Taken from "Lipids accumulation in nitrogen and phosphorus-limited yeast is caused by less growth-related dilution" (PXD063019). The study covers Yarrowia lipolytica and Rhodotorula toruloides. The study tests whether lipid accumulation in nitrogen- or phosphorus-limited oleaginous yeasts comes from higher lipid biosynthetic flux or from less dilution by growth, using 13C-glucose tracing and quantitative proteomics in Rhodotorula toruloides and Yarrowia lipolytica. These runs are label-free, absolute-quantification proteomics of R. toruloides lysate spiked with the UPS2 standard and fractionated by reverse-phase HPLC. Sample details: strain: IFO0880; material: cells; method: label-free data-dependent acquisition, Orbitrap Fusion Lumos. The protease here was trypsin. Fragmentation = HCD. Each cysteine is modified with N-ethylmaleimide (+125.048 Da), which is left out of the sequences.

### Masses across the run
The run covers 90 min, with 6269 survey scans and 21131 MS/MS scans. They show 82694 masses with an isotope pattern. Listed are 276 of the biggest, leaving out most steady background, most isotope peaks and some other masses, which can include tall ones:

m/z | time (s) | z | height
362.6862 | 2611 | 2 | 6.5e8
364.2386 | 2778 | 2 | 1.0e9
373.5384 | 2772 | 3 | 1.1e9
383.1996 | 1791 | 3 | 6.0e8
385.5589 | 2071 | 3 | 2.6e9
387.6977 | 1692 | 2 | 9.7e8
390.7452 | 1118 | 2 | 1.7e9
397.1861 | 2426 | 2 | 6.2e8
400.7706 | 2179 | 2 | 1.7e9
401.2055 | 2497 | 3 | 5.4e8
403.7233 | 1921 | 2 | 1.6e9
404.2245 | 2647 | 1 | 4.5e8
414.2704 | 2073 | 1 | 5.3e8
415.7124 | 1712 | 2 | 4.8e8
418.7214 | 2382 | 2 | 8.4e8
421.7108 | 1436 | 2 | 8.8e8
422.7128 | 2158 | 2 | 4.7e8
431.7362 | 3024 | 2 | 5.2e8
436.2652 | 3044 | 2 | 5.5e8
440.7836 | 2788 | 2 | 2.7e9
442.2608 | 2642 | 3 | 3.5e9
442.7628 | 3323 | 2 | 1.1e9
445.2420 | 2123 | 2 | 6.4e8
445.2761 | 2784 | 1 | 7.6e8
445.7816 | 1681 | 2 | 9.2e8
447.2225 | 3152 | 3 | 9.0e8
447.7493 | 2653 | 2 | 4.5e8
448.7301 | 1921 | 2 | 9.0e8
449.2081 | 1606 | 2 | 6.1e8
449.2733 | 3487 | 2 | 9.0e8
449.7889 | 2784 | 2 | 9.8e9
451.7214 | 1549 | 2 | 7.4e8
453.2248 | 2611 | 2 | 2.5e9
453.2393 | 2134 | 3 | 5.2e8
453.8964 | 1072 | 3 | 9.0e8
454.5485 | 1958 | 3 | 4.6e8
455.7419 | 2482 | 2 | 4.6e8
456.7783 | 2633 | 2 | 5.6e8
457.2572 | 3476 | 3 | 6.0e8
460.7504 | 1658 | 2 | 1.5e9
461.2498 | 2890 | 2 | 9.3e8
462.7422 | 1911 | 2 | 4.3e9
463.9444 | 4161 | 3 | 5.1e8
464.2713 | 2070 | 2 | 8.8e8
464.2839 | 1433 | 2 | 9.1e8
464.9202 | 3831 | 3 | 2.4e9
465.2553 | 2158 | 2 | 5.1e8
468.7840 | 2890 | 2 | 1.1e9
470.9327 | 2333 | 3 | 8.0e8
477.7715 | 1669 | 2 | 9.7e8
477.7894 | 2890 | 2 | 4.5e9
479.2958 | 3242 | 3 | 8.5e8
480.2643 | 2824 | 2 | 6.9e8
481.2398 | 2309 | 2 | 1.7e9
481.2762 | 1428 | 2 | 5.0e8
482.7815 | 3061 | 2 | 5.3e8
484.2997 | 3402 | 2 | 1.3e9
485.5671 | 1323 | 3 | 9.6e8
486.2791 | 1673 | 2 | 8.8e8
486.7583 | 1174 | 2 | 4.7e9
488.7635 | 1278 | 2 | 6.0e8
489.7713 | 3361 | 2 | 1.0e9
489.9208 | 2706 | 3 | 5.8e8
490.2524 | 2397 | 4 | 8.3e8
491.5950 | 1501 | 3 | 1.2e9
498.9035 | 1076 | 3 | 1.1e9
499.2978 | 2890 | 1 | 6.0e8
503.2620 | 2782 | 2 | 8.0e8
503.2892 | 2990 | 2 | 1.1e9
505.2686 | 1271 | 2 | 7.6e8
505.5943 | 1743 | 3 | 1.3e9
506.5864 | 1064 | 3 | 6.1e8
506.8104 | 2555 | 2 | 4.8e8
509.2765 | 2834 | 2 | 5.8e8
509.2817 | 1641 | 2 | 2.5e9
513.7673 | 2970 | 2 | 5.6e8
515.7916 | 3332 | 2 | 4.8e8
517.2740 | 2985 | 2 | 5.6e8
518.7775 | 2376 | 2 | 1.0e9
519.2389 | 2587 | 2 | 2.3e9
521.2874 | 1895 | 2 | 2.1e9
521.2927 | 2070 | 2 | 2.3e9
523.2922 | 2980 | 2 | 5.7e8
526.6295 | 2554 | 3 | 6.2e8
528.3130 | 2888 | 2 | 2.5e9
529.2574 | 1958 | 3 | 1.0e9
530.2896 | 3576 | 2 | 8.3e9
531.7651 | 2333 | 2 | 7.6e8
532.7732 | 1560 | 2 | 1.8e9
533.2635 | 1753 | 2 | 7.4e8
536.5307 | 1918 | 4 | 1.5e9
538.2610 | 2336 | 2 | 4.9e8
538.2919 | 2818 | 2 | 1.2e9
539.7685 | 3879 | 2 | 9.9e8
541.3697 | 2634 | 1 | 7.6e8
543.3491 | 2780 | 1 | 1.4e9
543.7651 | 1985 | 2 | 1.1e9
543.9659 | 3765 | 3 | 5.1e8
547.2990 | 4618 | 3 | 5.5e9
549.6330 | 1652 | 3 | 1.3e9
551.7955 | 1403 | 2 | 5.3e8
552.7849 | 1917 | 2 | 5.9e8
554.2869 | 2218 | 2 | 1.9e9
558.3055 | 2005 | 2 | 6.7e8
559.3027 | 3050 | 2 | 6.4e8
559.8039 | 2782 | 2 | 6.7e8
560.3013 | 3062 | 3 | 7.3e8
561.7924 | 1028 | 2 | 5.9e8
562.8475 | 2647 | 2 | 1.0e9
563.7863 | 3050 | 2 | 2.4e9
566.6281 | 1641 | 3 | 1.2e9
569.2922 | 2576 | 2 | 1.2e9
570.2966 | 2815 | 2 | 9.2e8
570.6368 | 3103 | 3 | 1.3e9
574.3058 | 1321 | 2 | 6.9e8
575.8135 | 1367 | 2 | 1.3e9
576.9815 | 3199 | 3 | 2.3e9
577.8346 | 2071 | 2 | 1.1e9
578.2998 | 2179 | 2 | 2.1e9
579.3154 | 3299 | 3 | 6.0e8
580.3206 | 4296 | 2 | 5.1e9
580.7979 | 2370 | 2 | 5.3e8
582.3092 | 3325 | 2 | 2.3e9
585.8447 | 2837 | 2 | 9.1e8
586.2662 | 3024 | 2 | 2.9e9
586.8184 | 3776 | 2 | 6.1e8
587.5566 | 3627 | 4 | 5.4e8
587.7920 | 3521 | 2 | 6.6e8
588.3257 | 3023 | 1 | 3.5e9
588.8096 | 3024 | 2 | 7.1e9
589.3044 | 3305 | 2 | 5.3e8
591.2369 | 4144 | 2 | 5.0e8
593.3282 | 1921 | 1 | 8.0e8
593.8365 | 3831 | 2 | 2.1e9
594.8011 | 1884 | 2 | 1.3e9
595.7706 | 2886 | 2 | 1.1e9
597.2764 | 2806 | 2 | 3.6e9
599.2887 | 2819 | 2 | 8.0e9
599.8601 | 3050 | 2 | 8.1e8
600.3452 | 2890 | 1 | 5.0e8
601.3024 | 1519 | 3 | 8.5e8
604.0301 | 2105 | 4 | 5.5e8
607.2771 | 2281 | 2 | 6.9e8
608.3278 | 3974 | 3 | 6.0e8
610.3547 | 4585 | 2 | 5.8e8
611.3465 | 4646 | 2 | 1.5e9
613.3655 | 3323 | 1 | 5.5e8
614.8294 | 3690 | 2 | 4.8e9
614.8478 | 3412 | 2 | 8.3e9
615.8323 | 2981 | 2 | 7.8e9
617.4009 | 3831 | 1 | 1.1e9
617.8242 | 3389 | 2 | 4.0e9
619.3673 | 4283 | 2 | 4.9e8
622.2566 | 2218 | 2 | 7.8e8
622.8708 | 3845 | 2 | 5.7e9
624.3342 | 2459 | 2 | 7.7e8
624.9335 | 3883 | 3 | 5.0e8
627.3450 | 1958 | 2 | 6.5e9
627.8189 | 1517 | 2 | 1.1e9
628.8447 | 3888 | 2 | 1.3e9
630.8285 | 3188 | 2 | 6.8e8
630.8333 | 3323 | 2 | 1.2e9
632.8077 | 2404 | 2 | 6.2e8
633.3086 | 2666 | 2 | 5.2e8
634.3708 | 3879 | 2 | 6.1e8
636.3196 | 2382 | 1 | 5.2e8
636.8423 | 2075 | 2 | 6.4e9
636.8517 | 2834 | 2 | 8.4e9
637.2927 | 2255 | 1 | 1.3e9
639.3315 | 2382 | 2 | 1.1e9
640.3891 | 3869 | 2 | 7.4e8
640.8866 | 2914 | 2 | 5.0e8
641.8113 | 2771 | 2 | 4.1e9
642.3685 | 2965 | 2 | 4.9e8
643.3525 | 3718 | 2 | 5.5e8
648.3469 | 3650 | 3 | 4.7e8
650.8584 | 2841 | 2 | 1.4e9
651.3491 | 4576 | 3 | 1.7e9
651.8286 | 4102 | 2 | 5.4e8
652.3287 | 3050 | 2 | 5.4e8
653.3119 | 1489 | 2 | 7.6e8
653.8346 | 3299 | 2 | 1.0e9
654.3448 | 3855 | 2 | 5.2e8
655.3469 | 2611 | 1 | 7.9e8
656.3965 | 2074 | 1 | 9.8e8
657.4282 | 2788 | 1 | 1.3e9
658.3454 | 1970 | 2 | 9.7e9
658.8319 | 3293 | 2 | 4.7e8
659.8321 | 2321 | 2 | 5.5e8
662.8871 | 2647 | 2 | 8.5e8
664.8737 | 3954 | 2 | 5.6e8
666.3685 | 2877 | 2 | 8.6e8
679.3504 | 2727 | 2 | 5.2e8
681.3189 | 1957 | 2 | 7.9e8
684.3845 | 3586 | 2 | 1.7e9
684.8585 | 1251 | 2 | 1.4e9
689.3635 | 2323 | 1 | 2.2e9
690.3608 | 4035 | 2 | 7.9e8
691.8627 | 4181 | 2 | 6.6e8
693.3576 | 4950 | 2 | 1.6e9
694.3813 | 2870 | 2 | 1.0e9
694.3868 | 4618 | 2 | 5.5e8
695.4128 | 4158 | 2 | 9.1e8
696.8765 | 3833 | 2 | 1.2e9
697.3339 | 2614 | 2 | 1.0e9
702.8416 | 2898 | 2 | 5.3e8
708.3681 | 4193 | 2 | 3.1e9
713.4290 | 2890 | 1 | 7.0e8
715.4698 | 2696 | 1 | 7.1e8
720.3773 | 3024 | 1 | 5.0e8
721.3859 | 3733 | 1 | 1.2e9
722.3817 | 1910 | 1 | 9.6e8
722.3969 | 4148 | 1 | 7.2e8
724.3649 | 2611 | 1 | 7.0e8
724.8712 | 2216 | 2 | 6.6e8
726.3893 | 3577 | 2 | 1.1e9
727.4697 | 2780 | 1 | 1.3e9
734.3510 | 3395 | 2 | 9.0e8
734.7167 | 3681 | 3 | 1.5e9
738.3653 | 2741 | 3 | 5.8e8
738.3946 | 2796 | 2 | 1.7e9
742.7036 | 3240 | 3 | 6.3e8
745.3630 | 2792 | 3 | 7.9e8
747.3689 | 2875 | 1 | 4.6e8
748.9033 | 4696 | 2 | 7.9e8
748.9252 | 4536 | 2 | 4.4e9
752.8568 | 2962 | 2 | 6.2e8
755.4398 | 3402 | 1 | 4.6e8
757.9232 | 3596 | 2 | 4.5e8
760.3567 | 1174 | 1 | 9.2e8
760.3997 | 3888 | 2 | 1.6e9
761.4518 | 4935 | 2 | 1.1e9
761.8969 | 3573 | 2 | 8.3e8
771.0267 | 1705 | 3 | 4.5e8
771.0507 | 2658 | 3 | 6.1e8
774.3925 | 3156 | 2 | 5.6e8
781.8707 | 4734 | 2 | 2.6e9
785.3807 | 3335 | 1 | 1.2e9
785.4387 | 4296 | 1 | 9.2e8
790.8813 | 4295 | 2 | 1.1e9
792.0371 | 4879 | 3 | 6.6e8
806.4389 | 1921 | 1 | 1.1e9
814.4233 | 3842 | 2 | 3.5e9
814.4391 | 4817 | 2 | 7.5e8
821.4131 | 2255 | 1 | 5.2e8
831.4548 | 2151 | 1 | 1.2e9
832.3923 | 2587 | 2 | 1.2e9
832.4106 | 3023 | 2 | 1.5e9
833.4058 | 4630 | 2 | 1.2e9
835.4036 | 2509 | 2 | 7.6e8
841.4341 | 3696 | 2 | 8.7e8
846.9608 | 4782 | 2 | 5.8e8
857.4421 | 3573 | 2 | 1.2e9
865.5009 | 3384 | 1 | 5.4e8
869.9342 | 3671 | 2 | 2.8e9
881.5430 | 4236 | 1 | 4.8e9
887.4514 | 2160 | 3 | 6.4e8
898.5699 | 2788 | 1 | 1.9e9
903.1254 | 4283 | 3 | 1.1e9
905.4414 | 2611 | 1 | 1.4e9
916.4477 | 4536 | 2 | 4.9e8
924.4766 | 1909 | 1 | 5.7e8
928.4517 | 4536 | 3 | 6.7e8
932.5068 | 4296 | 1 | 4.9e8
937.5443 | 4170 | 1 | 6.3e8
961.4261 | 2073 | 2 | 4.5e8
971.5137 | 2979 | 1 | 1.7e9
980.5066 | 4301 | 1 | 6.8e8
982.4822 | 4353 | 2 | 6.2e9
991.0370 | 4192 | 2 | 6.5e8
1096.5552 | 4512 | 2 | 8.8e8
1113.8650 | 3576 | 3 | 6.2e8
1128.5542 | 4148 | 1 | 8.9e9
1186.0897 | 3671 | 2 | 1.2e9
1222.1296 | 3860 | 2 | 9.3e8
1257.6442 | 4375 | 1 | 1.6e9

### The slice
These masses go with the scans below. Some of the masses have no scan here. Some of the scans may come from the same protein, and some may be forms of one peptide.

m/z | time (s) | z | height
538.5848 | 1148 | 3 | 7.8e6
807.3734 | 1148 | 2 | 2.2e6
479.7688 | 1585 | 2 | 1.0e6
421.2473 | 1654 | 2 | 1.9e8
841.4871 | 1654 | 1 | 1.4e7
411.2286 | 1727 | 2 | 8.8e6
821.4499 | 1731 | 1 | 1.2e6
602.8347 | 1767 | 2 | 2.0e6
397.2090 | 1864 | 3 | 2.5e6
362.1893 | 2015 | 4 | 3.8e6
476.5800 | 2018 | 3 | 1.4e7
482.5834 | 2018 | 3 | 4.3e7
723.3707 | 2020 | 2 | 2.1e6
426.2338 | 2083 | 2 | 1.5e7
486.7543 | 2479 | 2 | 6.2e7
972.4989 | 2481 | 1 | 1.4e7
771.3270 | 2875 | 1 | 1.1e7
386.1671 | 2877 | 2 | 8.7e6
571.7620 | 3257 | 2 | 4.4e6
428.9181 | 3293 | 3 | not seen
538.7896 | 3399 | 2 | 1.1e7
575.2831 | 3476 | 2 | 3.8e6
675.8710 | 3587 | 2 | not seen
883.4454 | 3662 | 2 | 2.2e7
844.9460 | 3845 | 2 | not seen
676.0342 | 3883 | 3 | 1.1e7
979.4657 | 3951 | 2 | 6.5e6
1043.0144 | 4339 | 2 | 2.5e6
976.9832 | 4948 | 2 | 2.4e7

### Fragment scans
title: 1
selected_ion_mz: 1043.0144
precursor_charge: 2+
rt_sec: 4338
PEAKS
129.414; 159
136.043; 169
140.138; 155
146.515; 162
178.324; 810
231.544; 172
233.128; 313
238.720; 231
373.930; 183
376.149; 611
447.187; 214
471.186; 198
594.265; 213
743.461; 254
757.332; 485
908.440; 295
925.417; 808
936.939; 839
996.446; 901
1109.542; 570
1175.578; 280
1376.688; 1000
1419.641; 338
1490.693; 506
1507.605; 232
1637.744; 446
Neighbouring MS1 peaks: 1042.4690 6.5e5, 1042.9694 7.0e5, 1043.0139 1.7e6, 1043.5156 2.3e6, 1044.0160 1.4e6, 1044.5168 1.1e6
Annotation: 757.332 y7; 925.417 y9 +PA; 996.446 y10 +A; 1109.542 y11 +I; 1376.688 y14 +PGI; 908.440 y17++ +PNC; 936.939 y18++ +G
Sequence: LVGPNCPGIIAPAPNGGGCK (0.90)
Source protein: Succinate--CoA ligase [ADP-forming] subunit alpha, mitochondrial (Rt10032_c07g3128, A0A511KFG5)

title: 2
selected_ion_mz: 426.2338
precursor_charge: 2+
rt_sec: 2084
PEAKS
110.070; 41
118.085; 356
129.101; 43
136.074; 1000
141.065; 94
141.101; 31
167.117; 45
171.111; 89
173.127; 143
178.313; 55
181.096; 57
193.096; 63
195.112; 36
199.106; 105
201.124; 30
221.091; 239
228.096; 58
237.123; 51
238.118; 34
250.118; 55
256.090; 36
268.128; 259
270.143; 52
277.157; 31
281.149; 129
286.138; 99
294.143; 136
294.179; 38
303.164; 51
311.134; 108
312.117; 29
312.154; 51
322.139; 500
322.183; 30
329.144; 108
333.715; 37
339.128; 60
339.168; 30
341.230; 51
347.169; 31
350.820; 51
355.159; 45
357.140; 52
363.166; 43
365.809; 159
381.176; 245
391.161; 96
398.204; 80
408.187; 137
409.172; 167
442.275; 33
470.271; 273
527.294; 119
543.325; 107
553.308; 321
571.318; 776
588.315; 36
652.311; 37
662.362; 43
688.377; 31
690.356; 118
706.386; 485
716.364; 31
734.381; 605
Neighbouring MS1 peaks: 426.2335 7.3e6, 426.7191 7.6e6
Annotation: nothing assigned
Sequence: unknown

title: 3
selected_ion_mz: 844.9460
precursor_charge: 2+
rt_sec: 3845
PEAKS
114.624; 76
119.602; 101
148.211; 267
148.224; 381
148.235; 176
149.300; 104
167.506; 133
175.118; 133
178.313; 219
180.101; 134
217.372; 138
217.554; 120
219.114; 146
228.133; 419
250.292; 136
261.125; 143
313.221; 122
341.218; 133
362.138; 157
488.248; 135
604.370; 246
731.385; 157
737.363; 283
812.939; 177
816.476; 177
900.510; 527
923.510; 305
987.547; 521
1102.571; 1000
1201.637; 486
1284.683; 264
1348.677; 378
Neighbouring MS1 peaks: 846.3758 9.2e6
Annotation: 604.370 y6; 900.510 y9 +PAQ; 987.547 y10 +S; 1102.571 y11 +D; 1201.637 y12 +V; 1348.677 y13 +M[Oxidation]; 731.385 y14++ +I; 228.133 b3 +AGV; 341.218 b4 +I; 488.248 b5 +M[Oxidation]; 1284.683 y13-CH4SO; 313.221 a4; 261.125 int. IM[Oxidation]; 362.138 int. M[Oxidation]VD
Sequence: AGVIM[Oxidation]VDSPAQLGSSLK (0.90)
Source protein: Succinate--CoA ligase [ADP-forming] subunit alpha, mitochondrial (Rt10032_c07g3128, A0A511KFG5)

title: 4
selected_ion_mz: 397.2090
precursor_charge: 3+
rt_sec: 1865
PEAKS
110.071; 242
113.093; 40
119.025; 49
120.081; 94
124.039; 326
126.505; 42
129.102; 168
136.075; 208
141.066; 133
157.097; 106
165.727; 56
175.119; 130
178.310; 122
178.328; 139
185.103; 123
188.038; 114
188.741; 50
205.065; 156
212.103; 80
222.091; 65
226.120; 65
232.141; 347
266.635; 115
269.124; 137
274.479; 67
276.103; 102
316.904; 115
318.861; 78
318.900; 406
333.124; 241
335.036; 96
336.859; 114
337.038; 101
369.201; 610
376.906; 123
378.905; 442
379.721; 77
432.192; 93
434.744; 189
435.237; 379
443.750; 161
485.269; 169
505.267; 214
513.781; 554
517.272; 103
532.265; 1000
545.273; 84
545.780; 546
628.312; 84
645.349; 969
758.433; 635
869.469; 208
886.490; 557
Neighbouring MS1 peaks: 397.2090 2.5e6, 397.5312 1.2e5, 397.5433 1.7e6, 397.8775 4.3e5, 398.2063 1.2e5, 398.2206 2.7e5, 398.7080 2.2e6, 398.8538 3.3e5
Annotation: 175.119 y1 +R; 232.141 y2 +G; 369.201 y3 +H; 185.103 y3++; 532.265 y4 +Y; 266.635 y4++; 645.349 y5 +L; 758.433 y6 +L; 379.721 y6++; 886.490 y7 +Q; 443.750 y7++; 517.272 y8++ +M[Oxidation]; 545.780 y9++ +G; 157.097 b2 +VG; 432.192 b4 +M[Oxidation]Q; 545.273 b5 +L; 869.469 y7-NH3; 435.237 y7-NH3++; 485.269 y8-CH4SO++; 513.781 y9-CH4SO++; 129.102 a2; 205.065 int. GM[Oxidation]; 276.103 int. M[Oxidation]Q; 333.124 int. GM[Oxidation]Q; 110.071 Imm-H; 136.075 Imm-Y
Sequence: VGM[Oxidation]QLLYHGR (0.99)
Source protein: phosphatidylserine decarboxylase (FGENESH: predicted gene_13.57, A0A0K3CT30)

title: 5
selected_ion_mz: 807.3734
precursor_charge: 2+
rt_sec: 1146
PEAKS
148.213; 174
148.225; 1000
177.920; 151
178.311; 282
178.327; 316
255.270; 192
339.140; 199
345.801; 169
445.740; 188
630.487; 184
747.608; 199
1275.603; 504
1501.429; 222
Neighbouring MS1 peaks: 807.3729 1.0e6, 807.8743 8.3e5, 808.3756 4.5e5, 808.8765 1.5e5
Annotation: 1275.603 y12; 339.140 b3 +NSH
Sequence: NSHPSFNNGTTPANR (0.60) / none of these (0.40)
Source protein: FGENESH: predicted gene_16.167 protein (FGENESH: predicted gene_16.167, A0A0K3CS11), if the peptide is right

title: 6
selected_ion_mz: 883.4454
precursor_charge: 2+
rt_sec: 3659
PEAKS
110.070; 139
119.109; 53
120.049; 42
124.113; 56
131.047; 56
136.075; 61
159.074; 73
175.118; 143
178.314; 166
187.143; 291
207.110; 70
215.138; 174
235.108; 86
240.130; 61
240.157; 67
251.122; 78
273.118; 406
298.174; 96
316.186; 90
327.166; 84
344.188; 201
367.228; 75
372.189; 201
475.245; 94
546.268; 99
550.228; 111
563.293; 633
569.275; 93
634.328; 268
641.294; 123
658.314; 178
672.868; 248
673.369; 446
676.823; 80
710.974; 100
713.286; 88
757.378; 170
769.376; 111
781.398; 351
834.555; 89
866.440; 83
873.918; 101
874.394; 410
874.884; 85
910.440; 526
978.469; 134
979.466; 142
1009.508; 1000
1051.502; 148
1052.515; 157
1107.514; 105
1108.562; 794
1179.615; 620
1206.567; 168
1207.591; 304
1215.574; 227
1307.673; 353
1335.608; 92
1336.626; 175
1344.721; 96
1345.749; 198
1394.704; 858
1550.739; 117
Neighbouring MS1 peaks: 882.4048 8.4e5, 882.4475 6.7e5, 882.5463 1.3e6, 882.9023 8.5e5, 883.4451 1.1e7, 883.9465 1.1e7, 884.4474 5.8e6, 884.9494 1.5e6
Annotation: 175.118 y1 +R; 563.293 y4 +PYQ; 634.328 y5 +A; 781.398 y6 +F; 910.440 y7 +E; 1009.508 y8 +V; 1179.615 y10 +AV; 1307.673 y11 +Q; 1394.704 y12 +S; 159.074 b2 +TG; 273.118 b3 +N; 372.189 b4 +V; 658.314 b7 +SQA; 757.378 b8 +V; 546.268 y4-NH3; 641.294 b7-NH3; 136.075 Imm-Y
Sequence: TGNVSQAVVEFAPYQR (0.99)
Source protein: Smg-4/UPF3 family-domain containing protein (FGENESH: predicted gene_7.98, A0A0K3CGY6)

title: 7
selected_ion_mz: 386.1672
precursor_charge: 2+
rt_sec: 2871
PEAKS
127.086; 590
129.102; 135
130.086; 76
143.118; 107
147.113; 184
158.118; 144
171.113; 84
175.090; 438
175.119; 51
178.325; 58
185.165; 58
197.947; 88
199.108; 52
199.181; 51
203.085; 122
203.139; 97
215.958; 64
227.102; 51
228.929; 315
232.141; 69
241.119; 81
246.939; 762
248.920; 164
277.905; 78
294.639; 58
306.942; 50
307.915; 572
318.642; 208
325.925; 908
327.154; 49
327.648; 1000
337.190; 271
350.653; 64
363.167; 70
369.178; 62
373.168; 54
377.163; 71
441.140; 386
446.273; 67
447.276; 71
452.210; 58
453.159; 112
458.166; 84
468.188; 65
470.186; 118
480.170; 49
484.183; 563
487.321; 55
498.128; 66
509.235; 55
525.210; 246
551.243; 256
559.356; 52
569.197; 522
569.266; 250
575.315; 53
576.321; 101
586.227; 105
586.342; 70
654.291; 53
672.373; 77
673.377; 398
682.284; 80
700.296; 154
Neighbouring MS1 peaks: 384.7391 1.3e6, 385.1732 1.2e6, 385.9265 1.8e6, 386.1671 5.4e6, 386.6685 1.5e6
Annotation: 203.139 y2 +LA; 470.186 y5 +D[Cation:Al]AG; 700.296 y7 +MV; 203.085 b2 +AM; 441.140 b4 +VD[Cation:Al]; 569.197 b6 +AG; 682.284 b7 +L; 551.243 y6-H2O; 175.090 a2; 654.291 a7; 377.163 parent-H2O++
Sequence: AMVDAGLA and an aluminium ion in place of three protons (+23.958 Da), position not fixed by the fragments (0.90)
Source protein: Succinate--CoA ligase [ADP-forming] subunit alpha, mitochondrial (Rt10032_c07g3128, A0A511KFG5)

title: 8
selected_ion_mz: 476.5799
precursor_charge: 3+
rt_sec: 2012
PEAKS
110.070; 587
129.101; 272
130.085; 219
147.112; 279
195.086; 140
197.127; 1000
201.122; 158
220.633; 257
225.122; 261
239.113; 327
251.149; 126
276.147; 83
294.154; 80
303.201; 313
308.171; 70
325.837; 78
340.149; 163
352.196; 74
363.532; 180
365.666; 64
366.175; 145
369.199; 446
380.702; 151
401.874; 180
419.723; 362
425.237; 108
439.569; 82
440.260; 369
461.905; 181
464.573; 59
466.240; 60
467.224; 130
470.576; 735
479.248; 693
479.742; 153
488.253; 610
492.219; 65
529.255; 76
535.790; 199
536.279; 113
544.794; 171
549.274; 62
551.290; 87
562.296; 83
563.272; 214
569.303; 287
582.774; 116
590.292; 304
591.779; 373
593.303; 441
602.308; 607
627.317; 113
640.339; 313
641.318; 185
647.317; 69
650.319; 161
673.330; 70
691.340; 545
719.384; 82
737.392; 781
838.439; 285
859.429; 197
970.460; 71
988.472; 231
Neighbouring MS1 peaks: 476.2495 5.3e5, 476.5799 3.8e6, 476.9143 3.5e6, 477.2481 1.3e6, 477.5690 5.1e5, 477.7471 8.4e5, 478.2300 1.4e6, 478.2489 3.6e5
Annotation: 147.112 y1 +K; 303.201 y3 +GV; 440.260 y4 +H; 220.633 y4++; 569.303 y5 +E; 640.339 y6 +A; 737.392 y7 +P; 369.199 y7++; 838.439 y8 +T; 419.723 y8++; 488.253 y9++ +H; 544.794 y10++ +I; 363.532 y10+++; 602.308 y11++ +D; 401.874 y11+++; 439.569 y12+++ +L; 225.122 b2 +[Glu->pyro-Glu]-EL; 340.149 b3 +D; 590.292 b5 +IH; 691.340 b6 +T; 859.429 b8 +PA; 988.472 b9 +E; 563.272 b10++ +H; 591.779 b11++ +G; 641.318 b12++ +V; 129.101 y1-H2O; 130.085 y1-NH3; 551.290 y5-H2O; 276.147 y5-H2O++; 719.384 y7-H2O; 479.248 y9-H2O++; 479.742 y9-NH3++; 535.790 y10-H2O++; 536.279 y10-NH3++; 593.303 y11-H2O++; 673.330 b6-H2O; 970.460 b9-H2O; 582.774 b11-H2O++; 197.127 a2; 562.296 a5; 470.576 parent-H2O+++; 195.086 int. HG; 239.113 int. HT; 251.149 int. IH; 294.154 int. HGV; 352.196 int. IHT; 366.175 int. DIH; 467.224 int. DIHT; 492.219 int. PAEHG; 110.070 Imm-H
Sequence: [Glu->pyro-Glu]-ELDIHTPAEHGVK (0.75) / none of these (0.25)
Source protein: phosphatidylserine decarboxylase (FGENESH: predicted gene_13.57, A0A0K3CT30), if the peptide is right

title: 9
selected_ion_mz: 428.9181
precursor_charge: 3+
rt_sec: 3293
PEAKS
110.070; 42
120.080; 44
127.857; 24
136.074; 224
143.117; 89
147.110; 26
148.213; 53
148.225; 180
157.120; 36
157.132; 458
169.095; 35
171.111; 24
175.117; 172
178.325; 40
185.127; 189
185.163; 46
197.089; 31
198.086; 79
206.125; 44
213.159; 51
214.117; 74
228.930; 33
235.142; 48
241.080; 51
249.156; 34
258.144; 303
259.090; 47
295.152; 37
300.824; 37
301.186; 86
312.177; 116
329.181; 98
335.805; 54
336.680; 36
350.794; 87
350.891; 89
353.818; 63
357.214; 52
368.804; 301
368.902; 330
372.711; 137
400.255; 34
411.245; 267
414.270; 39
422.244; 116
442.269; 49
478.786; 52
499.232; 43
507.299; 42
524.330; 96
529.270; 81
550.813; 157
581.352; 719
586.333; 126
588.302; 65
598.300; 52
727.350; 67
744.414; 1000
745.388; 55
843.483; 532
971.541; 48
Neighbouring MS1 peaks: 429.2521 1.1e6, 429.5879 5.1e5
Annotation: 175.117 y1 +R; 312.177 y2 +H; 411.245 y3 +V; 206.125 y3++; 524.330 y4 +I; 581.352 y5 +G; 744.414 y6 +Y; 372.711 y6++; 843.483 y7 +V; 422.244 y7++; 478.786 y8++ +I; 507.299 y9++ +G; 550.813 y10++ +S; 586.333 y11++ +A; 185.127 b2 +LA; 329.181 b4 +SG; 442.269 b5 +I; 295.152 y2-NH3; 157.132 a2; 301.186 a4; 414.270 a5; 143.117 int. GI-CO; 171.111 int. GI; 185.163 int. IV-CO; 213.159 int. IV; 258.144 int. SGI; 357.214 int. SGIV; 110.070 Imm-H; 136.074 Imm-Y
Sequence: LASGIVYGIVHR (0.99)
Source protein: ATP synthase F(0) complex subunit e, mitochondrial (Rt10032_c02g0764, A0A511K8S9)

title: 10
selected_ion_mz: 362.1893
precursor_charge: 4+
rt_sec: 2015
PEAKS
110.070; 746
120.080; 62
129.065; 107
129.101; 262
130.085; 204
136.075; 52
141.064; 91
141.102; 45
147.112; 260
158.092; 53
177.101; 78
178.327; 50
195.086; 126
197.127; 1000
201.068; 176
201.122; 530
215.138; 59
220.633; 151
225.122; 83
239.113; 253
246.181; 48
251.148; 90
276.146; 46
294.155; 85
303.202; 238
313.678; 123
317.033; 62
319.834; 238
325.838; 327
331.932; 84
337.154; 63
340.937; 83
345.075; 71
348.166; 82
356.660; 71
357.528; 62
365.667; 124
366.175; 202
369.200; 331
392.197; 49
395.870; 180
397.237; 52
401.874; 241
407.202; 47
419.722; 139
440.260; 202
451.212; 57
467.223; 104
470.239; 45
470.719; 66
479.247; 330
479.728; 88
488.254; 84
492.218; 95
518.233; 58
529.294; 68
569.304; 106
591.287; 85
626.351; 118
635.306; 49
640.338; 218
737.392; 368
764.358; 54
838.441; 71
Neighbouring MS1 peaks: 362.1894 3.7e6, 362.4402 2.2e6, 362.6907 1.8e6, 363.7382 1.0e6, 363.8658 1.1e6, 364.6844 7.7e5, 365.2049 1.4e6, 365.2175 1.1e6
Annotation: 147.112 y1 +K; 246.181 y2 +V; 303.202 y3 +G; 440.260 y4 +H; 220.633 y4++; 569.304 y5 +E; 640.338 y6 +A; 737.392 y7 +P; 369.200 y7++; 838.441 y8 +T; 419.722 y8++; 488.254 y9++ +H; 325.838 y9+++; 401.874 y11+++ +DI; 129.101 y1-H2O; 130.085 y1-NH3; 276.146 y5-H2O++; 479.247 y9-H2O++; 225.122 b2-H2O; 215.138 a2; 195.086 int. HG; 239.113 int. HT; 251.148 int. IH; 294.155 int. HGV; 366.175 int. DIH; 407.202 int. HTPA; 467.223 int. DIHT; 492.218 int. PAEHG; 591.287 int. PAEHGV; 110.070 Imm-H
Sequence: ELDIHTPAEHGVK (0.99)
Source protein: phosphatidylserine decarboxylase (FGENESH: predicted gene_13.57, A0A0K3CT30)

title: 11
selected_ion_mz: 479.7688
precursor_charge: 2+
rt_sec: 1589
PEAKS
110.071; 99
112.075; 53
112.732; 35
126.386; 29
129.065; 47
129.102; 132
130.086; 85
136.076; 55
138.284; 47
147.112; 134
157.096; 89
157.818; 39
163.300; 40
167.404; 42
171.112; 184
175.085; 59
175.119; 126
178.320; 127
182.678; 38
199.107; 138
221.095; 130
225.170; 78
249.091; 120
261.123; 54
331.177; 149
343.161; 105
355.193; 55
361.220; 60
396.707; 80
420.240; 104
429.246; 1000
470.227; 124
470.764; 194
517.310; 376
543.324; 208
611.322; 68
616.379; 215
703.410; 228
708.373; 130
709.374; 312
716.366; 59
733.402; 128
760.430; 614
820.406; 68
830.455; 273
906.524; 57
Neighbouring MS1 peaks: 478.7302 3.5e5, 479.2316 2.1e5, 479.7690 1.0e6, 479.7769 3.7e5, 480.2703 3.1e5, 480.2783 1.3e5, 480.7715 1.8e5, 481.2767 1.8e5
Annotation: 175.119 y1 +R; 361.220 y3 +VS; 517.310 y5 +GV; 616.379 y6 +V; 703.410 y7 +S; 760.430 y8 +G; 429.246 y9++ +P; 199.107 b2 +TP; 343.161 b4 +GS; 420.240 y9-H2O++; 171.112 a2; 470.764 parent-H2O++; 129.102 int. VG-CO; 157.096 int. VG
Sequence: TPGSVGVVSR (0.99)
Source protein: Succinate--CoA ligase [ADP-forming] subunit alpha, mitochondrial (Rt10032_c07g3128, A0A511KFG5)

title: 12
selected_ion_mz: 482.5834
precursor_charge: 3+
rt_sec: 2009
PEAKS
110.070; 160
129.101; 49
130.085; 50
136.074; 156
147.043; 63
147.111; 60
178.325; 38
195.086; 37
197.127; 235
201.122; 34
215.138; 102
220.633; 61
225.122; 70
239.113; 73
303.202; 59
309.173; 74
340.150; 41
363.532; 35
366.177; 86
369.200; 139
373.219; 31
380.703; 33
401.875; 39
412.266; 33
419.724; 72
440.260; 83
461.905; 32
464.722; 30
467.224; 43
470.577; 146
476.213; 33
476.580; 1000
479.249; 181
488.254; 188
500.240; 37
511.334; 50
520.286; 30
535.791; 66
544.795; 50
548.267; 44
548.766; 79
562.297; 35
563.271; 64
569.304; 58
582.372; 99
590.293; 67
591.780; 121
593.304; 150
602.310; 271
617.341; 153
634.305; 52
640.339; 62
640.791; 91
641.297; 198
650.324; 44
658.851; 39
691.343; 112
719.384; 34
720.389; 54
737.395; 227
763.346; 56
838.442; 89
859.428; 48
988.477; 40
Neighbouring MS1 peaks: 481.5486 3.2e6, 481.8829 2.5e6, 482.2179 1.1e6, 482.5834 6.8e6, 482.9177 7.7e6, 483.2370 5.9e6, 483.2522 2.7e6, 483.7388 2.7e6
Same neutral mass as scan 10, in a different charge state and at about the same time. The peaks in common include that scan's y5, y6, y7, y7++, y8, y8++, y9++ and y11+++.
Annotation: 147.111 y1 +K; 303.202 y3 +GV; 440.260 y4 +H; 220.633 y4++; 569.304 y5 +E; 640.339 y6 +A; 737.395 y7 +P; 369.200 y7++; 838.442 y8 +T; 419.724 y8++; 488.254 y9++ +H; 544.795 y10++ +I; 363.532 y10+++; 602.310 y11++ +D; 401.875 y11+++; 658.851 y12++ +L; 650.324 b12++; 129.101 y1-H2O; 130.085 y1-NH3; 719.384 y7-H2O; 479.249 y9-H2O++; 535.791 y10-H2O++; 593.304 y11-H2O++; 225.122 b2-H2O; 340.150 b3-H2O; 590.293 b5-H2O; 691.343 b6-H2O; 859.428 b8-H2O; 988.477 b9-H2O; 563.271 b10-H2O++; 591.780 b11-H2O++; 215.138 a2; 476.580 parent-H2O+++; 195.086 int. HG; 239.113 int. HT; 366.177 int. DIH; 467.224 int. DIHT; 110.070 Imm-H
Sequence: ELDIHTPAEHGVK (0.99)
Source protein: phosphatidylserine decarboxylase (FGENESH: predicted gene_13.57, A0A0K3CT30)
Further peaks fit a co-eluting peptide: RAAIVAVEAEGETK (3+), giving 412.266 b4; 511.334 b5; 582.372 b6; 634.305 y6; 763.346 y7

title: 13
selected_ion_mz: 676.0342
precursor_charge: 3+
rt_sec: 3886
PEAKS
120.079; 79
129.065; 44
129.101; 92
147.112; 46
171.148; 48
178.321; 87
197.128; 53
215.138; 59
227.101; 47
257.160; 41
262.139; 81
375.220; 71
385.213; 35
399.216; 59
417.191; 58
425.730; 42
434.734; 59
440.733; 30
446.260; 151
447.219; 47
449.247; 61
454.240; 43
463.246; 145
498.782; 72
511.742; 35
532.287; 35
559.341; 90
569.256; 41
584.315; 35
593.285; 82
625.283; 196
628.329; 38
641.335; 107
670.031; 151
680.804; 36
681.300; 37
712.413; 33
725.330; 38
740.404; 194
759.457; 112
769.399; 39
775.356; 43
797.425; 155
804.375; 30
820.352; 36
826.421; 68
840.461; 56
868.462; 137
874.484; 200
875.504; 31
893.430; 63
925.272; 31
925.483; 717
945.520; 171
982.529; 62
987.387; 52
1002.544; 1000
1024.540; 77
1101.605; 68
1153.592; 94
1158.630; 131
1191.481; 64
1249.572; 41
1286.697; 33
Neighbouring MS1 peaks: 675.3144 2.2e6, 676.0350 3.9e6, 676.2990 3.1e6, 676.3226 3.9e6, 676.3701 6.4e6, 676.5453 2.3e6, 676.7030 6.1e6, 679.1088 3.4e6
Annotation: 147.112 y1 +K; 262.139 y2 +D; 375.220 y3 +L; 446.260 y4 +A; 559.341 y5 +L; 759.457 y7 +SL; 874.484 y8 +D; 945.520 y9 +A; 1002.544 y10 +G; 1101.605 y11 +V; 1158.630 y12 +G; 1286.697 y14 +GA; 385.213 b3 +LRD; 584.315 b5 +QA; 641.335 b6 +G; 740.404 b7 +V; 797.425 b8 +G; 399.216 b8++; 868.462 b9 +A; 434.734 b9++; 925.483 b10 +G; 463.246 b10++; 1024.540 b11 +V; 129.101 y1-H2O; 425.730 b9-H2O++; 454.240 b10-H2O++; 532.287 b12-H2O++; 712.413 a7; 840.461 a9; 670.031 parent-H2O+++; 129.065 int. AG
Sequence: LRDQAGVGAGVGADSLLALDK (0.99)
Source protein: BY PROTMAP: gi|647402510|emb|CDR48743.1| RHTO0S20e00408g1_1 [Rhodosporidium toruloides] (FGENESH: predicted gene_15.14, A0A0K3CQA9)

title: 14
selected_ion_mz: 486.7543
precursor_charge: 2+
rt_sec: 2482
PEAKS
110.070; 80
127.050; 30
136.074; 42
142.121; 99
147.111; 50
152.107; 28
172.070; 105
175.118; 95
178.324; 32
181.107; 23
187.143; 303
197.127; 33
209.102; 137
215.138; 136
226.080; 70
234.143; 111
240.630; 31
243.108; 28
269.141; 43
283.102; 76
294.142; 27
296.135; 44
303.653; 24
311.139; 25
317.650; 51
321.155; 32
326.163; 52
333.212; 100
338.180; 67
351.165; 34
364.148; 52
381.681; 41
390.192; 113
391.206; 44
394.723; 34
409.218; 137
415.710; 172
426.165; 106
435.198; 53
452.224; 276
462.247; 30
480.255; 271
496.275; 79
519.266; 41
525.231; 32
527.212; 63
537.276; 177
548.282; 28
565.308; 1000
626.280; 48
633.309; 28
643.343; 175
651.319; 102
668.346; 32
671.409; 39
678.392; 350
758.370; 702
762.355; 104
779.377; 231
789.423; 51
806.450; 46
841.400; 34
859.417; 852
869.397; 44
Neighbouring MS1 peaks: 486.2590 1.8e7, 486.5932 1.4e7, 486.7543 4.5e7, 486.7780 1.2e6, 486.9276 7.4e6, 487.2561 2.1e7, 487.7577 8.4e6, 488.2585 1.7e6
Annotation: 147.111 y1 +K; 234.143 y2 +S; 333.212 y3 +V; 496.275 y4 +Y; 643.343 y5 +F; 758.370 y6 +D; 859.417 y7 +T; 215.138 b2 +IT; 841.400 y7-H2O; 197.127 b2-H2O; 187.143 a2; 364.148 int. TDF; 426.165 int. DFY; 525.231 int. DFYV; 527.212 int. TDFY; 136.074 Imm-Y
Sequence: ITDFYVSK (0.99)
Source protein: FGENESH: predicted gene_16.167 protein (FGENESH: predicted gene_16.167, A0A0K3CS11)
Further peaks fit a co-eluting peptide: HASLAGNQIINYR (3+), giving 175.118 y1; 209.102 b2; 296.135 b3; 338.180 y2; 409.218 b4; 452.224 y3; 480.255 b5; 537.276 b6; 565.308 y4; 651.319 b7; 678.392 y5; 779.377 b8; 806.450 y6

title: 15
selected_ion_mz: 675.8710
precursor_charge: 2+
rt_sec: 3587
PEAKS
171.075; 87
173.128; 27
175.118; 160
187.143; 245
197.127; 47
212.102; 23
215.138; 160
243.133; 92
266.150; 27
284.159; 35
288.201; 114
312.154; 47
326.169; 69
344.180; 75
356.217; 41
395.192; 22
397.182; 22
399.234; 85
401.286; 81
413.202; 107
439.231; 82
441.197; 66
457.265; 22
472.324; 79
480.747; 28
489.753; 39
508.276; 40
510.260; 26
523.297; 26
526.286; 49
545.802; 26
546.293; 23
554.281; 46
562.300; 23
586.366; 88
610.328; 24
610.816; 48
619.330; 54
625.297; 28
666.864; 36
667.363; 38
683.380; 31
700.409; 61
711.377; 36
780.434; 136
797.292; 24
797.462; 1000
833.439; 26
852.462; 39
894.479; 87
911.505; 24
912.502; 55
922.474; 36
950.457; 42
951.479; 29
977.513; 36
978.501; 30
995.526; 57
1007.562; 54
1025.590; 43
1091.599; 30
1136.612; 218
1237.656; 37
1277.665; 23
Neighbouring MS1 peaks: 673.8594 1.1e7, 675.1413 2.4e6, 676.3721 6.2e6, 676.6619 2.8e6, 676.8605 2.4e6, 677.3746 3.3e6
Annotation: nothing assigned
Sequence: unassigned

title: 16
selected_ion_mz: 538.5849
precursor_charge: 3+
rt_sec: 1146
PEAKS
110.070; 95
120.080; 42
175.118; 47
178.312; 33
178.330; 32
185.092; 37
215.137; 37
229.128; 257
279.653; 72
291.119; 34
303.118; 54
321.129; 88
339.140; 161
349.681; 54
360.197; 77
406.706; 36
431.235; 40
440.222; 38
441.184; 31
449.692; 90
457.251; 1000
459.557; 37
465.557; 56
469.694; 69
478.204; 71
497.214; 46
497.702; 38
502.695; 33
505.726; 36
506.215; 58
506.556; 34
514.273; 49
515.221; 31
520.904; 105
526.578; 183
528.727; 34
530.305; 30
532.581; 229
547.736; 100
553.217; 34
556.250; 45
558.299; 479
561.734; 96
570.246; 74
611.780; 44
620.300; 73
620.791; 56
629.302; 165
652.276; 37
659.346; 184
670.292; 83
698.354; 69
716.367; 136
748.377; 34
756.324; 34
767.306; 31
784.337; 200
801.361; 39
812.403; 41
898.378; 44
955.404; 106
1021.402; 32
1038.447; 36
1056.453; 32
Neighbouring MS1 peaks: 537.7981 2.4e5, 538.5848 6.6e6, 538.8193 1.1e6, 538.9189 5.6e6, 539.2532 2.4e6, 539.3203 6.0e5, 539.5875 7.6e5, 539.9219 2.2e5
Annotation: 175.118 y1 +R; 360.197 y3 +AN; 457.251 y4 +P; 229.128 y4++; 558.299 y5 +T; 279.653 y5++; 659.346 y6 +T; 716.367 y7 +G; 339.140 b3 +NSH; 670.292 b6 +PSF; 784.337 b7 +N; 898.378 b8 +N; 449.692 b8++; 955.404 b9 +G; 478.204 b9++; 1056.453 b10 +T; 528.727 b10++; 440.222 y4-NH3; 698.354 y7-H2O; 349.681 y7-H2O++; 812.403 y8-H2O; 406.706 y8-H2O++; 629.302 y12-H2O++; 321.129 b3-H2O; 652.276 b6-H2O; 767.306 b7-NH3; 441.184 b8-NH3++; 469.694 b9-NH3++; 570.246 b11-H2O++; 532.581 parent-H2O+++; 185.092 int. PS; 110.070 Imm-H; 120.080 Imm-F
Sequence: NSHPSFNNGTTPANR (0.99)
Source protein: FGENESH: predicted gene_16.167 protein (FGENESH: predicted gene_16.167, A0A0K3CS11)

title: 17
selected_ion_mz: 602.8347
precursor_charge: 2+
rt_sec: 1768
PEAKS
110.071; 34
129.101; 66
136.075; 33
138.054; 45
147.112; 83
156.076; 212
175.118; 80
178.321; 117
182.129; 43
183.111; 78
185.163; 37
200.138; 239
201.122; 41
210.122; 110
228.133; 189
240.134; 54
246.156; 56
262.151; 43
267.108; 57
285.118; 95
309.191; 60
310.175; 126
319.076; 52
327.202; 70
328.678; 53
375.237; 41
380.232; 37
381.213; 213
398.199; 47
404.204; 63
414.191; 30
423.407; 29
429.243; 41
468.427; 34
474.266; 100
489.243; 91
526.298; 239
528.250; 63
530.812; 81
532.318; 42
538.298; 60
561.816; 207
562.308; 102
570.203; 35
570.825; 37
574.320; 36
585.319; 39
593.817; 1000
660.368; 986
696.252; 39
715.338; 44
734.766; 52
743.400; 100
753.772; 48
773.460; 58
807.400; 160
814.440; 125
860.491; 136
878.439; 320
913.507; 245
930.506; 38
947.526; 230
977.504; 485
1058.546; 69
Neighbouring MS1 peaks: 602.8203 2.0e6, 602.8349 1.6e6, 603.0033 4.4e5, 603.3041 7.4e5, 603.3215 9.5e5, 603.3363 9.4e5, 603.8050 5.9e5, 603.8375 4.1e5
Annotation: 147.112 y1 +K; 532.318 y4 +RTQ; 660.368 y5 +Q; 773.460 y6 +I; 860.491 y7 +S; 947.526 y8 +S; 474.266 y8++; 530.812 y9++ +L; 574.320 y10++ +S; 930.506 b9; 1058.546 b10 +Q; 129.101 y1-H2O; 240.134 b3-H2O; 414.191 b5-H2O
Sequence: GSLSSIQRTQK (0.99)
Source protein: RHTO0S25e00628g1_1 (RHTO0S_25e00628g, A0A061BH46)

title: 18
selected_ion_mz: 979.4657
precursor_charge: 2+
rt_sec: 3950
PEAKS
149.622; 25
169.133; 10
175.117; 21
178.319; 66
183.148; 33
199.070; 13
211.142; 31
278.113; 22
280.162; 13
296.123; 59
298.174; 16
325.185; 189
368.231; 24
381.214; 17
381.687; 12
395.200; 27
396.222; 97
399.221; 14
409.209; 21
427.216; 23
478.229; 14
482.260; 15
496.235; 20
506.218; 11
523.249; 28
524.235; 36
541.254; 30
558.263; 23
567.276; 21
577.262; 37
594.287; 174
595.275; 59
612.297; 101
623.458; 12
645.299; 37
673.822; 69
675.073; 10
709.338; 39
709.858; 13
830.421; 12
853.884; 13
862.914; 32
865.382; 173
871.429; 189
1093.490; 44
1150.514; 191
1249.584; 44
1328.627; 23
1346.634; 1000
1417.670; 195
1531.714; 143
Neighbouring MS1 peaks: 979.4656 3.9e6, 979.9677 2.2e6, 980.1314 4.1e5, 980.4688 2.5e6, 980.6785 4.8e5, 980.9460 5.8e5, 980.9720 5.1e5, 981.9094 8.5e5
Annotation: 175.117 y1 +R; 395.200 y3 +GY; 558.263 y4 +Y; 645.299 y5 +S; 865.382 y7 +GY; 1093.490 y9 +ID; 1150.514 y10 +G; 1249.584 y11 +V; 1346.634 y12 +P; 673.822 y12++; 1417.670 y13 +A; 1531.714 y14 +N; 871.429 y16++ +PL; 427.216 b4; 541.254 b5 +N; 612.297 b6 +A; 1328.627 y12-H2O; 862.914 y16-NH3++; 199.070 b2-H2O; 296.123 b3-H2O; 409.209 b4-H2O; 523.249 b5-H2O; 524.235 b5-NH3; 594.287 b6-H2O; 595.275 b6-NH3; 399.221 a4; 183.148 int. PL-CO; 211.142 int. PL; 298.174 int. SPL; 325.185 int. PLN; 396.222 int. PLNA; 482.260 int. PVGID
Sequence: ESPLNAPVGIDGYSYGYR (0.99)
Source protein: Set1 complex component ash2 (FGENESH: predicted gene_12.189, A0A0K3CMG4)

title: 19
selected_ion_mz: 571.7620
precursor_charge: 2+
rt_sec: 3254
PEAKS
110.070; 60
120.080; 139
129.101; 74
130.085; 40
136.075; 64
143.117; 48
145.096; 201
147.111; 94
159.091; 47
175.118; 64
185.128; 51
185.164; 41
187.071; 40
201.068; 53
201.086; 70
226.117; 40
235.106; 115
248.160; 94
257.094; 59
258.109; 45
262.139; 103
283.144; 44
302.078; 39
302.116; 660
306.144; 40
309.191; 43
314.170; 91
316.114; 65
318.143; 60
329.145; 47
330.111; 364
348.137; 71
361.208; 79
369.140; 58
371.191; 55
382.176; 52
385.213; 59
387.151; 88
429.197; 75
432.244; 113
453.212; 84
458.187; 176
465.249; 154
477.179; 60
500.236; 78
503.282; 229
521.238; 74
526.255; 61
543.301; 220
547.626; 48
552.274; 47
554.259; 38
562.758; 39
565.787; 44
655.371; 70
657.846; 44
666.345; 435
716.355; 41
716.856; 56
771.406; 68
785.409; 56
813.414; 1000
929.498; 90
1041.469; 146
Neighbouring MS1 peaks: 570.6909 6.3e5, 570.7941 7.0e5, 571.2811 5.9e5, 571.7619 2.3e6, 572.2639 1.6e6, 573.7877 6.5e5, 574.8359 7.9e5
Annotation: 147.111 y1 +K; 262.139 y2 +D; 361.208 y3 +V; 432.244 y4 +A; 503.282 y5 +A; 666.345 y6 +Y; 813.414 y7 +F; 1041.469 y8 +C; 521.238 y8++; 330.111 b2 +TC; 477.179 b3 +F; 129.101 y1-H2O; 130.085 y1-NH3; 302.116 a2; 562.758 parent-H2O++; 235.106 int. YA; 306.144 int. YAA; 382.176 int. FYA; 453.212 int. FYAA; 120.080 Imm-F; 136.075 Imm-Y
Sequence: TCFYAAVDK (0.99)
Source protein: RHTO0S25e00628g1_1 (RHTO0S_25e00628g, A0A061BH46)

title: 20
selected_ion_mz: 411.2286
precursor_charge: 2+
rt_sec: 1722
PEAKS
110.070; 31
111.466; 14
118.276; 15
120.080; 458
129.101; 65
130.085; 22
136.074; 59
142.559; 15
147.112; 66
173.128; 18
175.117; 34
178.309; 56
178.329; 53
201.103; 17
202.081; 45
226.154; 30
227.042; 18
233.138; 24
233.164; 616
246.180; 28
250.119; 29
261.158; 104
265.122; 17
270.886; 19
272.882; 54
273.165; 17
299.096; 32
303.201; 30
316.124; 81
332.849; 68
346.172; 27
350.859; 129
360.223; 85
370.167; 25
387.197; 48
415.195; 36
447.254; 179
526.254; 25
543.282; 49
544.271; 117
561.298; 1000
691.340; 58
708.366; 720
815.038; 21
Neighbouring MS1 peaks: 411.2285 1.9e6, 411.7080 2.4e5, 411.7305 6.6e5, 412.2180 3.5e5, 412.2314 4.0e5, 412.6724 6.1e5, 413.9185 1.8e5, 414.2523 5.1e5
Annotation: 147.112 y1 +K; 246.180 y2 +V; 303.201 y3 +G; 360.223 y4 +G; 447.254 y5 +S; 561.298 y6 +N; 708.366 y7 +F; 261.158 b2 +LF; 129.101 y1-H2O; 130.085 y1-NH3; 543.282 y6-H2O; 544.271 y6-NH3; 691.340 y7-NH3; 346.172 y7-NH3++; 233.164 a2; 202.081 int. NS; 316.124 int. NSGG; 120.080 Imm-F
Sequence: LFNSGGVK (0.99)
Source protein: BY PROTMAP: gi|647402510|emb|CDR48743.1| RHTO0S20e00408g1_1 [Rhodosporidium toruloides] (FGENESH: predicted gene_15.14, A0A0K3CQA9)

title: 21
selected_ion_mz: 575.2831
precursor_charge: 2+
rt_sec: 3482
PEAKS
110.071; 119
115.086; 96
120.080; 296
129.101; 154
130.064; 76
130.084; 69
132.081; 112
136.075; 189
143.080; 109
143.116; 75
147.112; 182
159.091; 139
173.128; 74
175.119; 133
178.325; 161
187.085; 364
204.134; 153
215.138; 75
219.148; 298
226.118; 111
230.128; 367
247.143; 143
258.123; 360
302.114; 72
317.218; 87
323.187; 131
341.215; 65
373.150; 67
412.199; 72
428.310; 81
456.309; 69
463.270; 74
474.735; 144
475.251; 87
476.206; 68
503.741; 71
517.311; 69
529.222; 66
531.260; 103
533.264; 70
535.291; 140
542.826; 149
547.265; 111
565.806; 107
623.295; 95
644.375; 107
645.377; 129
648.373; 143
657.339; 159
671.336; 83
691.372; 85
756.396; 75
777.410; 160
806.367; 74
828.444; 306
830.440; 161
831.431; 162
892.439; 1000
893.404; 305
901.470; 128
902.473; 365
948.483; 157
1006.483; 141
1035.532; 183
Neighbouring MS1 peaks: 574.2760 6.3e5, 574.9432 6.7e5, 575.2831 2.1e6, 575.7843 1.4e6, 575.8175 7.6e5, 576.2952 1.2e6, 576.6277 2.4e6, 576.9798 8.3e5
Annotation: 147.112 y1 +K; 204.134 y2 +G; 317.218 y3 +L; 535.291 y5 +M[Oxidation]A; 648.373 y6 +I; 777.410 y7 +E; 892.439 y8 +D; 258.123 b2 +AW; 373.150 b3 +D; 129.101 y1-H2O; 130.084 y1-NH3; 828.444 y8-CH4SO; 230.128 a2; 159.091 Imm-W
Sequence: AWDEIM[Oxidation]ALGK (0.99)
Source protein: Fe2OG dioxygenase domain-containing protein (AAT19DRAFT_14068, A0A2T0AAR1)

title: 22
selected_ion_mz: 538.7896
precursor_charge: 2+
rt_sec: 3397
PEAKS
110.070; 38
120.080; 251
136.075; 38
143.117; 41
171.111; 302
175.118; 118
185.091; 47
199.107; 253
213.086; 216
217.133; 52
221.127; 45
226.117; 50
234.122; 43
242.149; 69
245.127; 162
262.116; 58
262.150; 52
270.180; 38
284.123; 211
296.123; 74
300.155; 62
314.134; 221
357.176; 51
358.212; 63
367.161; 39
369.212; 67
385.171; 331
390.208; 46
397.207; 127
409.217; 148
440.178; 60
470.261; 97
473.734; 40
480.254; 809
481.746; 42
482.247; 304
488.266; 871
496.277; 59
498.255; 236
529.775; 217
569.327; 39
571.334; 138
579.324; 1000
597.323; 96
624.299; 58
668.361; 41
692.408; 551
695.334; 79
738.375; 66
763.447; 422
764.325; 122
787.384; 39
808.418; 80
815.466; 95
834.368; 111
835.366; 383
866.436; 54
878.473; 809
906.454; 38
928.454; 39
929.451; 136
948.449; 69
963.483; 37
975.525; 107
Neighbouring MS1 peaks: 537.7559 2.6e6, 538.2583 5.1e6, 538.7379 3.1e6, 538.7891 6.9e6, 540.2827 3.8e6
Annotation: 175.118 y1 +R; 262.150 y2 +S; 409.217 y3 +F; 480.254 y4 +A; 579.324 y5 +V; 692.408 y6 +L; 763.447 y7 +A; 878.473 y8 +D; 975.525 y9 +P; 488.266 y9++; 199.107 b2 +TP; 314.134 b3 +D; 385.171 b4 +A; 498.255 b5 +L; 597.323 b6 +V; 668.361 b7 +A; 245.127 y2-NH3; 296.123 b3-H2O; 367.161 b4-H2O; 171.111 a2; 357.176 a4; 470.261 a5; 569.327 a6; 185.091 int. PD-CO; 213.086 int. PD; 284.123 int. PDA; 300.155 int. DAL; 397.207 int. PDAL; 496.277 int. PDALV; 120.080 Imm-F
Sequence: TPDALVAFSR (0.99)
Source protein: Smg-4/UPF3 family-domain containing protein (FGENESH: predicted gene_7.98, A0A0K3CGY6)

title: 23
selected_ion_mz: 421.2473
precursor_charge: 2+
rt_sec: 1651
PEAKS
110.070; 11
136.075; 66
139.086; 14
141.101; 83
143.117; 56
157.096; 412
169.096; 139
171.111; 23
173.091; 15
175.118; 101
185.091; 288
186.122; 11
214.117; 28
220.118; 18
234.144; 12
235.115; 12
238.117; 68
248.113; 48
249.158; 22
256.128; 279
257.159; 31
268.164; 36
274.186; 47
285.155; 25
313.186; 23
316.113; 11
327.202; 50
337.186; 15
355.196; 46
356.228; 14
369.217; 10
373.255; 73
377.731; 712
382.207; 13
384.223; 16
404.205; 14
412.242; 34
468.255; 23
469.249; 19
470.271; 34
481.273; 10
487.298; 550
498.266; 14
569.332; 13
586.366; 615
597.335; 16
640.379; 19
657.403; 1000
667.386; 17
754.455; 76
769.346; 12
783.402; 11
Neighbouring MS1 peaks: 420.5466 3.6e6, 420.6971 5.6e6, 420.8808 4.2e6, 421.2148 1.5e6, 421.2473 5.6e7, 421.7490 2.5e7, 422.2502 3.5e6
Annotation: 175.118 y1 +R; 274.186 y2 +V; 373.255 y3 +V; 487.298 y4 +N; 586.366 y5 +V; 657.403 y6 +A; 754.455 y7 +P; 377.731 y7++; 185.091 b2 +SP; 256.128 b3 +A; 355.196 b4 +V; 257.159 y2-NH3; 356.228 y3-NH3; 470.271 y4-NH3; 640.379 y6-NH3; 369.217 y7-NH3++; 238.117 b3-H2O; 337.186 b4-H2O; 157.096 a2; 327.202 a4; 412.242 parent-H2O++; 141.101 int. PA-CO; 143.117 int. AV-CO; 169.096 int. PA; 171.111 int. AV; 186.122 int. VN-CO; 214.117 int. VN; 268.164 int. PAV; 285.155 int. AVN; 313.186 int. VNV; 382.207 int. PAVN; 384.223 int. AVNV; 481.273 int. PAVNV
Sequence: SPAVNVVR (0.99)
Source protein: ATP synthase F(0) complex subunit e, mitochondrial (Rt10032_c02g0764, A0A511K8S9)

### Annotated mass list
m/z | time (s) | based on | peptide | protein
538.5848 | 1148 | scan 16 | NSHPSFNNGTTPANR | FGENESH: predicted gene_16.167 protein (A0A0K3CS11)
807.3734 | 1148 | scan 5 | NSHPSFNNGTTPANR (uncertain) | FGENESH: predicted gene_16.167 protein (A0A0K3CS11), if the peptide is right
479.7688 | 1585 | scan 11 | TPGSVGVVSR | Succinate--CoA ligase [ADP-forming] subunit alpha, mitochondrial (A0A511KFG5)
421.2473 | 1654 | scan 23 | SPAVNVVR | ATP synthase F(0) complex subunit e, mitochondrial (A0A511K8S9)
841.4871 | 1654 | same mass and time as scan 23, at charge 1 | SPAVNVVR | ATP synthase F(0) complex subunit e, mitochondrial (A0A511K8S9)
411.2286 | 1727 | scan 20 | LFNSGGVK | BY PROTMAP: gi|647402510|emb|CDR48743.1| RHTO0S20e00408g1_1 [Rhodosporidium toruloides] (A0A0K3CQA9)
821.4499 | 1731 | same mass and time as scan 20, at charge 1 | LFNSGGVK | BY PROTMAP: gi|647402510|emb|CDR48743.1| RHTO0S20e00408g1_1 [Rhodosporidium toruloides] (A0A0K3CQA9)
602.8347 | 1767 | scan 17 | GSLSSIQRTQK | RHTO0S25e00628g1_1 (A0A061BH46)
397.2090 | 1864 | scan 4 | VGM[Oxidation]QLLYHGR | phosphatidylserine decarboxylase (A0A0K3CT30)
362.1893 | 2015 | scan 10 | ELDIHTPAEHGVK | phosphatidylserine decarboxylase (A0A0K3CT30)
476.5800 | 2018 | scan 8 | [Glu->pyro-Glu]-ELDIHTPAEHGVK (uncertain) | phosphatidylserine decarboxylase (A0A0K3CT30), if the peptide is right
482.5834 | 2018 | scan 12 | ELDIHTPAEHGVK | phosphatidylserine decarboxylase (A0A0K3CT30)
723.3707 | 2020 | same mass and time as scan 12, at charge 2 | ELDIHTPAEHGVK | phosphatidylserine decarboxylase (A0A0K3CT30)
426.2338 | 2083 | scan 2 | no label | -
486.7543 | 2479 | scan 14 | ITDFYVSK | FGENESH: predicted gene_16.167 protein (A0A0K3CS11)
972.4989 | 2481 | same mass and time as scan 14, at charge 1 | ITDFYVSK | FGENESH: predicted gene_16.167 protein (A0A0K3CS11)
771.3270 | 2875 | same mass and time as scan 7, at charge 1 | AMVDAGLA with an aluminium ion in place of three protons (+23.958 Da); the site is not settled | Succinate--CoA ligase [ADP-forming] subunit alpha, mitochondrial (A0A511KFG5)
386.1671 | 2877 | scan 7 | AMVDAGLA and an aluminium ion in place of three protons (+23.958 Da), position not fixed by the fragments | Succinate--CoA ligase [ADP-forming] subunit alpha, mitochondrial (A0A511KFG5)
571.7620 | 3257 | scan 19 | TCFYAAVDK | RHTO0S25e00628g1_1 (A0A061BH46)
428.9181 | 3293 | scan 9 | LASGIVYGIVHR | ATP synthase F(0) complex subunit e, mitochondrial (A0A511K8S9)
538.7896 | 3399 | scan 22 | TPDALVAFSR | Smg-4/UPF3 family-domain containing protein (A0A0K3CGY6)
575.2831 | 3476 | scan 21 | AWDEIM[Oxidation]ALGK | Fe2OG dioxygenase domain-containing protein (A0A2T0AAR1)
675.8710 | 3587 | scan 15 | no label | -
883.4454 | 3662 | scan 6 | TGNVSQAVVEFAPYQR | Smg-4/UPF3 family-domain containing protein (A0A0K3CGY6)
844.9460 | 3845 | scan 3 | AGVIM[Oxidation]VDSPAQLGSSLK | Succinate--CoA ligase [ADP-forming] subunit alpha, mitochondrial (A0A511KFG5)
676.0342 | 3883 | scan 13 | LRDQAGVGAGVGADSLLALDK | BY PROTMAP: gi|647402510|emb|CDR48743.1| RHTO0S20e00408g1_1 [Rhodosporidium toruloides] (A0A0K3CQA9)
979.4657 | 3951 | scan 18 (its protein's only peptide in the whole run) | ESPLNAPVGIDGYSYGYR | Set1 complex component ash2 (A0A0K3CMG4) (rests on one peptide)
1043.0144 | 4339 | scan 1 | LVGPNCPGIIAPAPNGGGCK | Succinate--CoA ligase [ADP-forming] subunit alpha, mitochondrial (A0A511KFG5)
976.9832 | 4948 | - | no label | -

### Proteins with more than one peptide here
- Scans 1, 3, 7 and 11: 4 peptides of Succinate--CoA ligase [ADP-forming] subunit alpha, mitochondrial (Rt10032_c07g3128, A0A511KFG5). These scans cover residues 332-351, 361-370, 488-504 and 506-513 of its 513 residues.
- Scans 4, 10 and 12: 2 peptides of phosphatidylserine decarboxylase (FGENESH: predicted gene_13.57, A0A0K3CT30). These scans cover residues 31-43 and 87-96 of its 371 residues. Scan 8 may belong here too.
- Scans 6 and 22: 2 peptides of Smg-4/UPF3 family-domain containing protein (FGENESH: predicted gene_7.98, A0A0K3CGY6). These scans cover residues 86-95 and 106-121 of its 444 residues.
- Scans 9 and 23: 2 peptides of ATP synthase F(0) complex subunit e, mitochondrial (Rt10032_c02g0764, A0A511K8S9). These scans cover residues 3-10 and 14-25 of its 124 residues.
- Scans 13 and 20: 2 peptides of BY PROTMAP: gi|647402510|emb|CDR48743.1| RHTO0S20e00408g1_1 [Rhodosporidium toruloides] (FGENESH: predicted gene_15.14, A0A0K3CQA9). These scans cover residues 249-269 and 557-564 of its 974 residues.
- Scans 14 and 16: 2 peptides of FGENESH: predicted gene_16.167 protein (FGENESH: predicted gene_16.167, A0A0K3CS11). These scans cover residues 977-984 and 1162-1176 of its 2360 residues. Scan 5 may belong here too.
- Scans 17 and 19: 2 peptides of RHTO0S25e00628g1_1 (RHTO0S_25e00628g, A0A061BH46). These scans cover residues 46-54 and 159-169 of its 224 residues.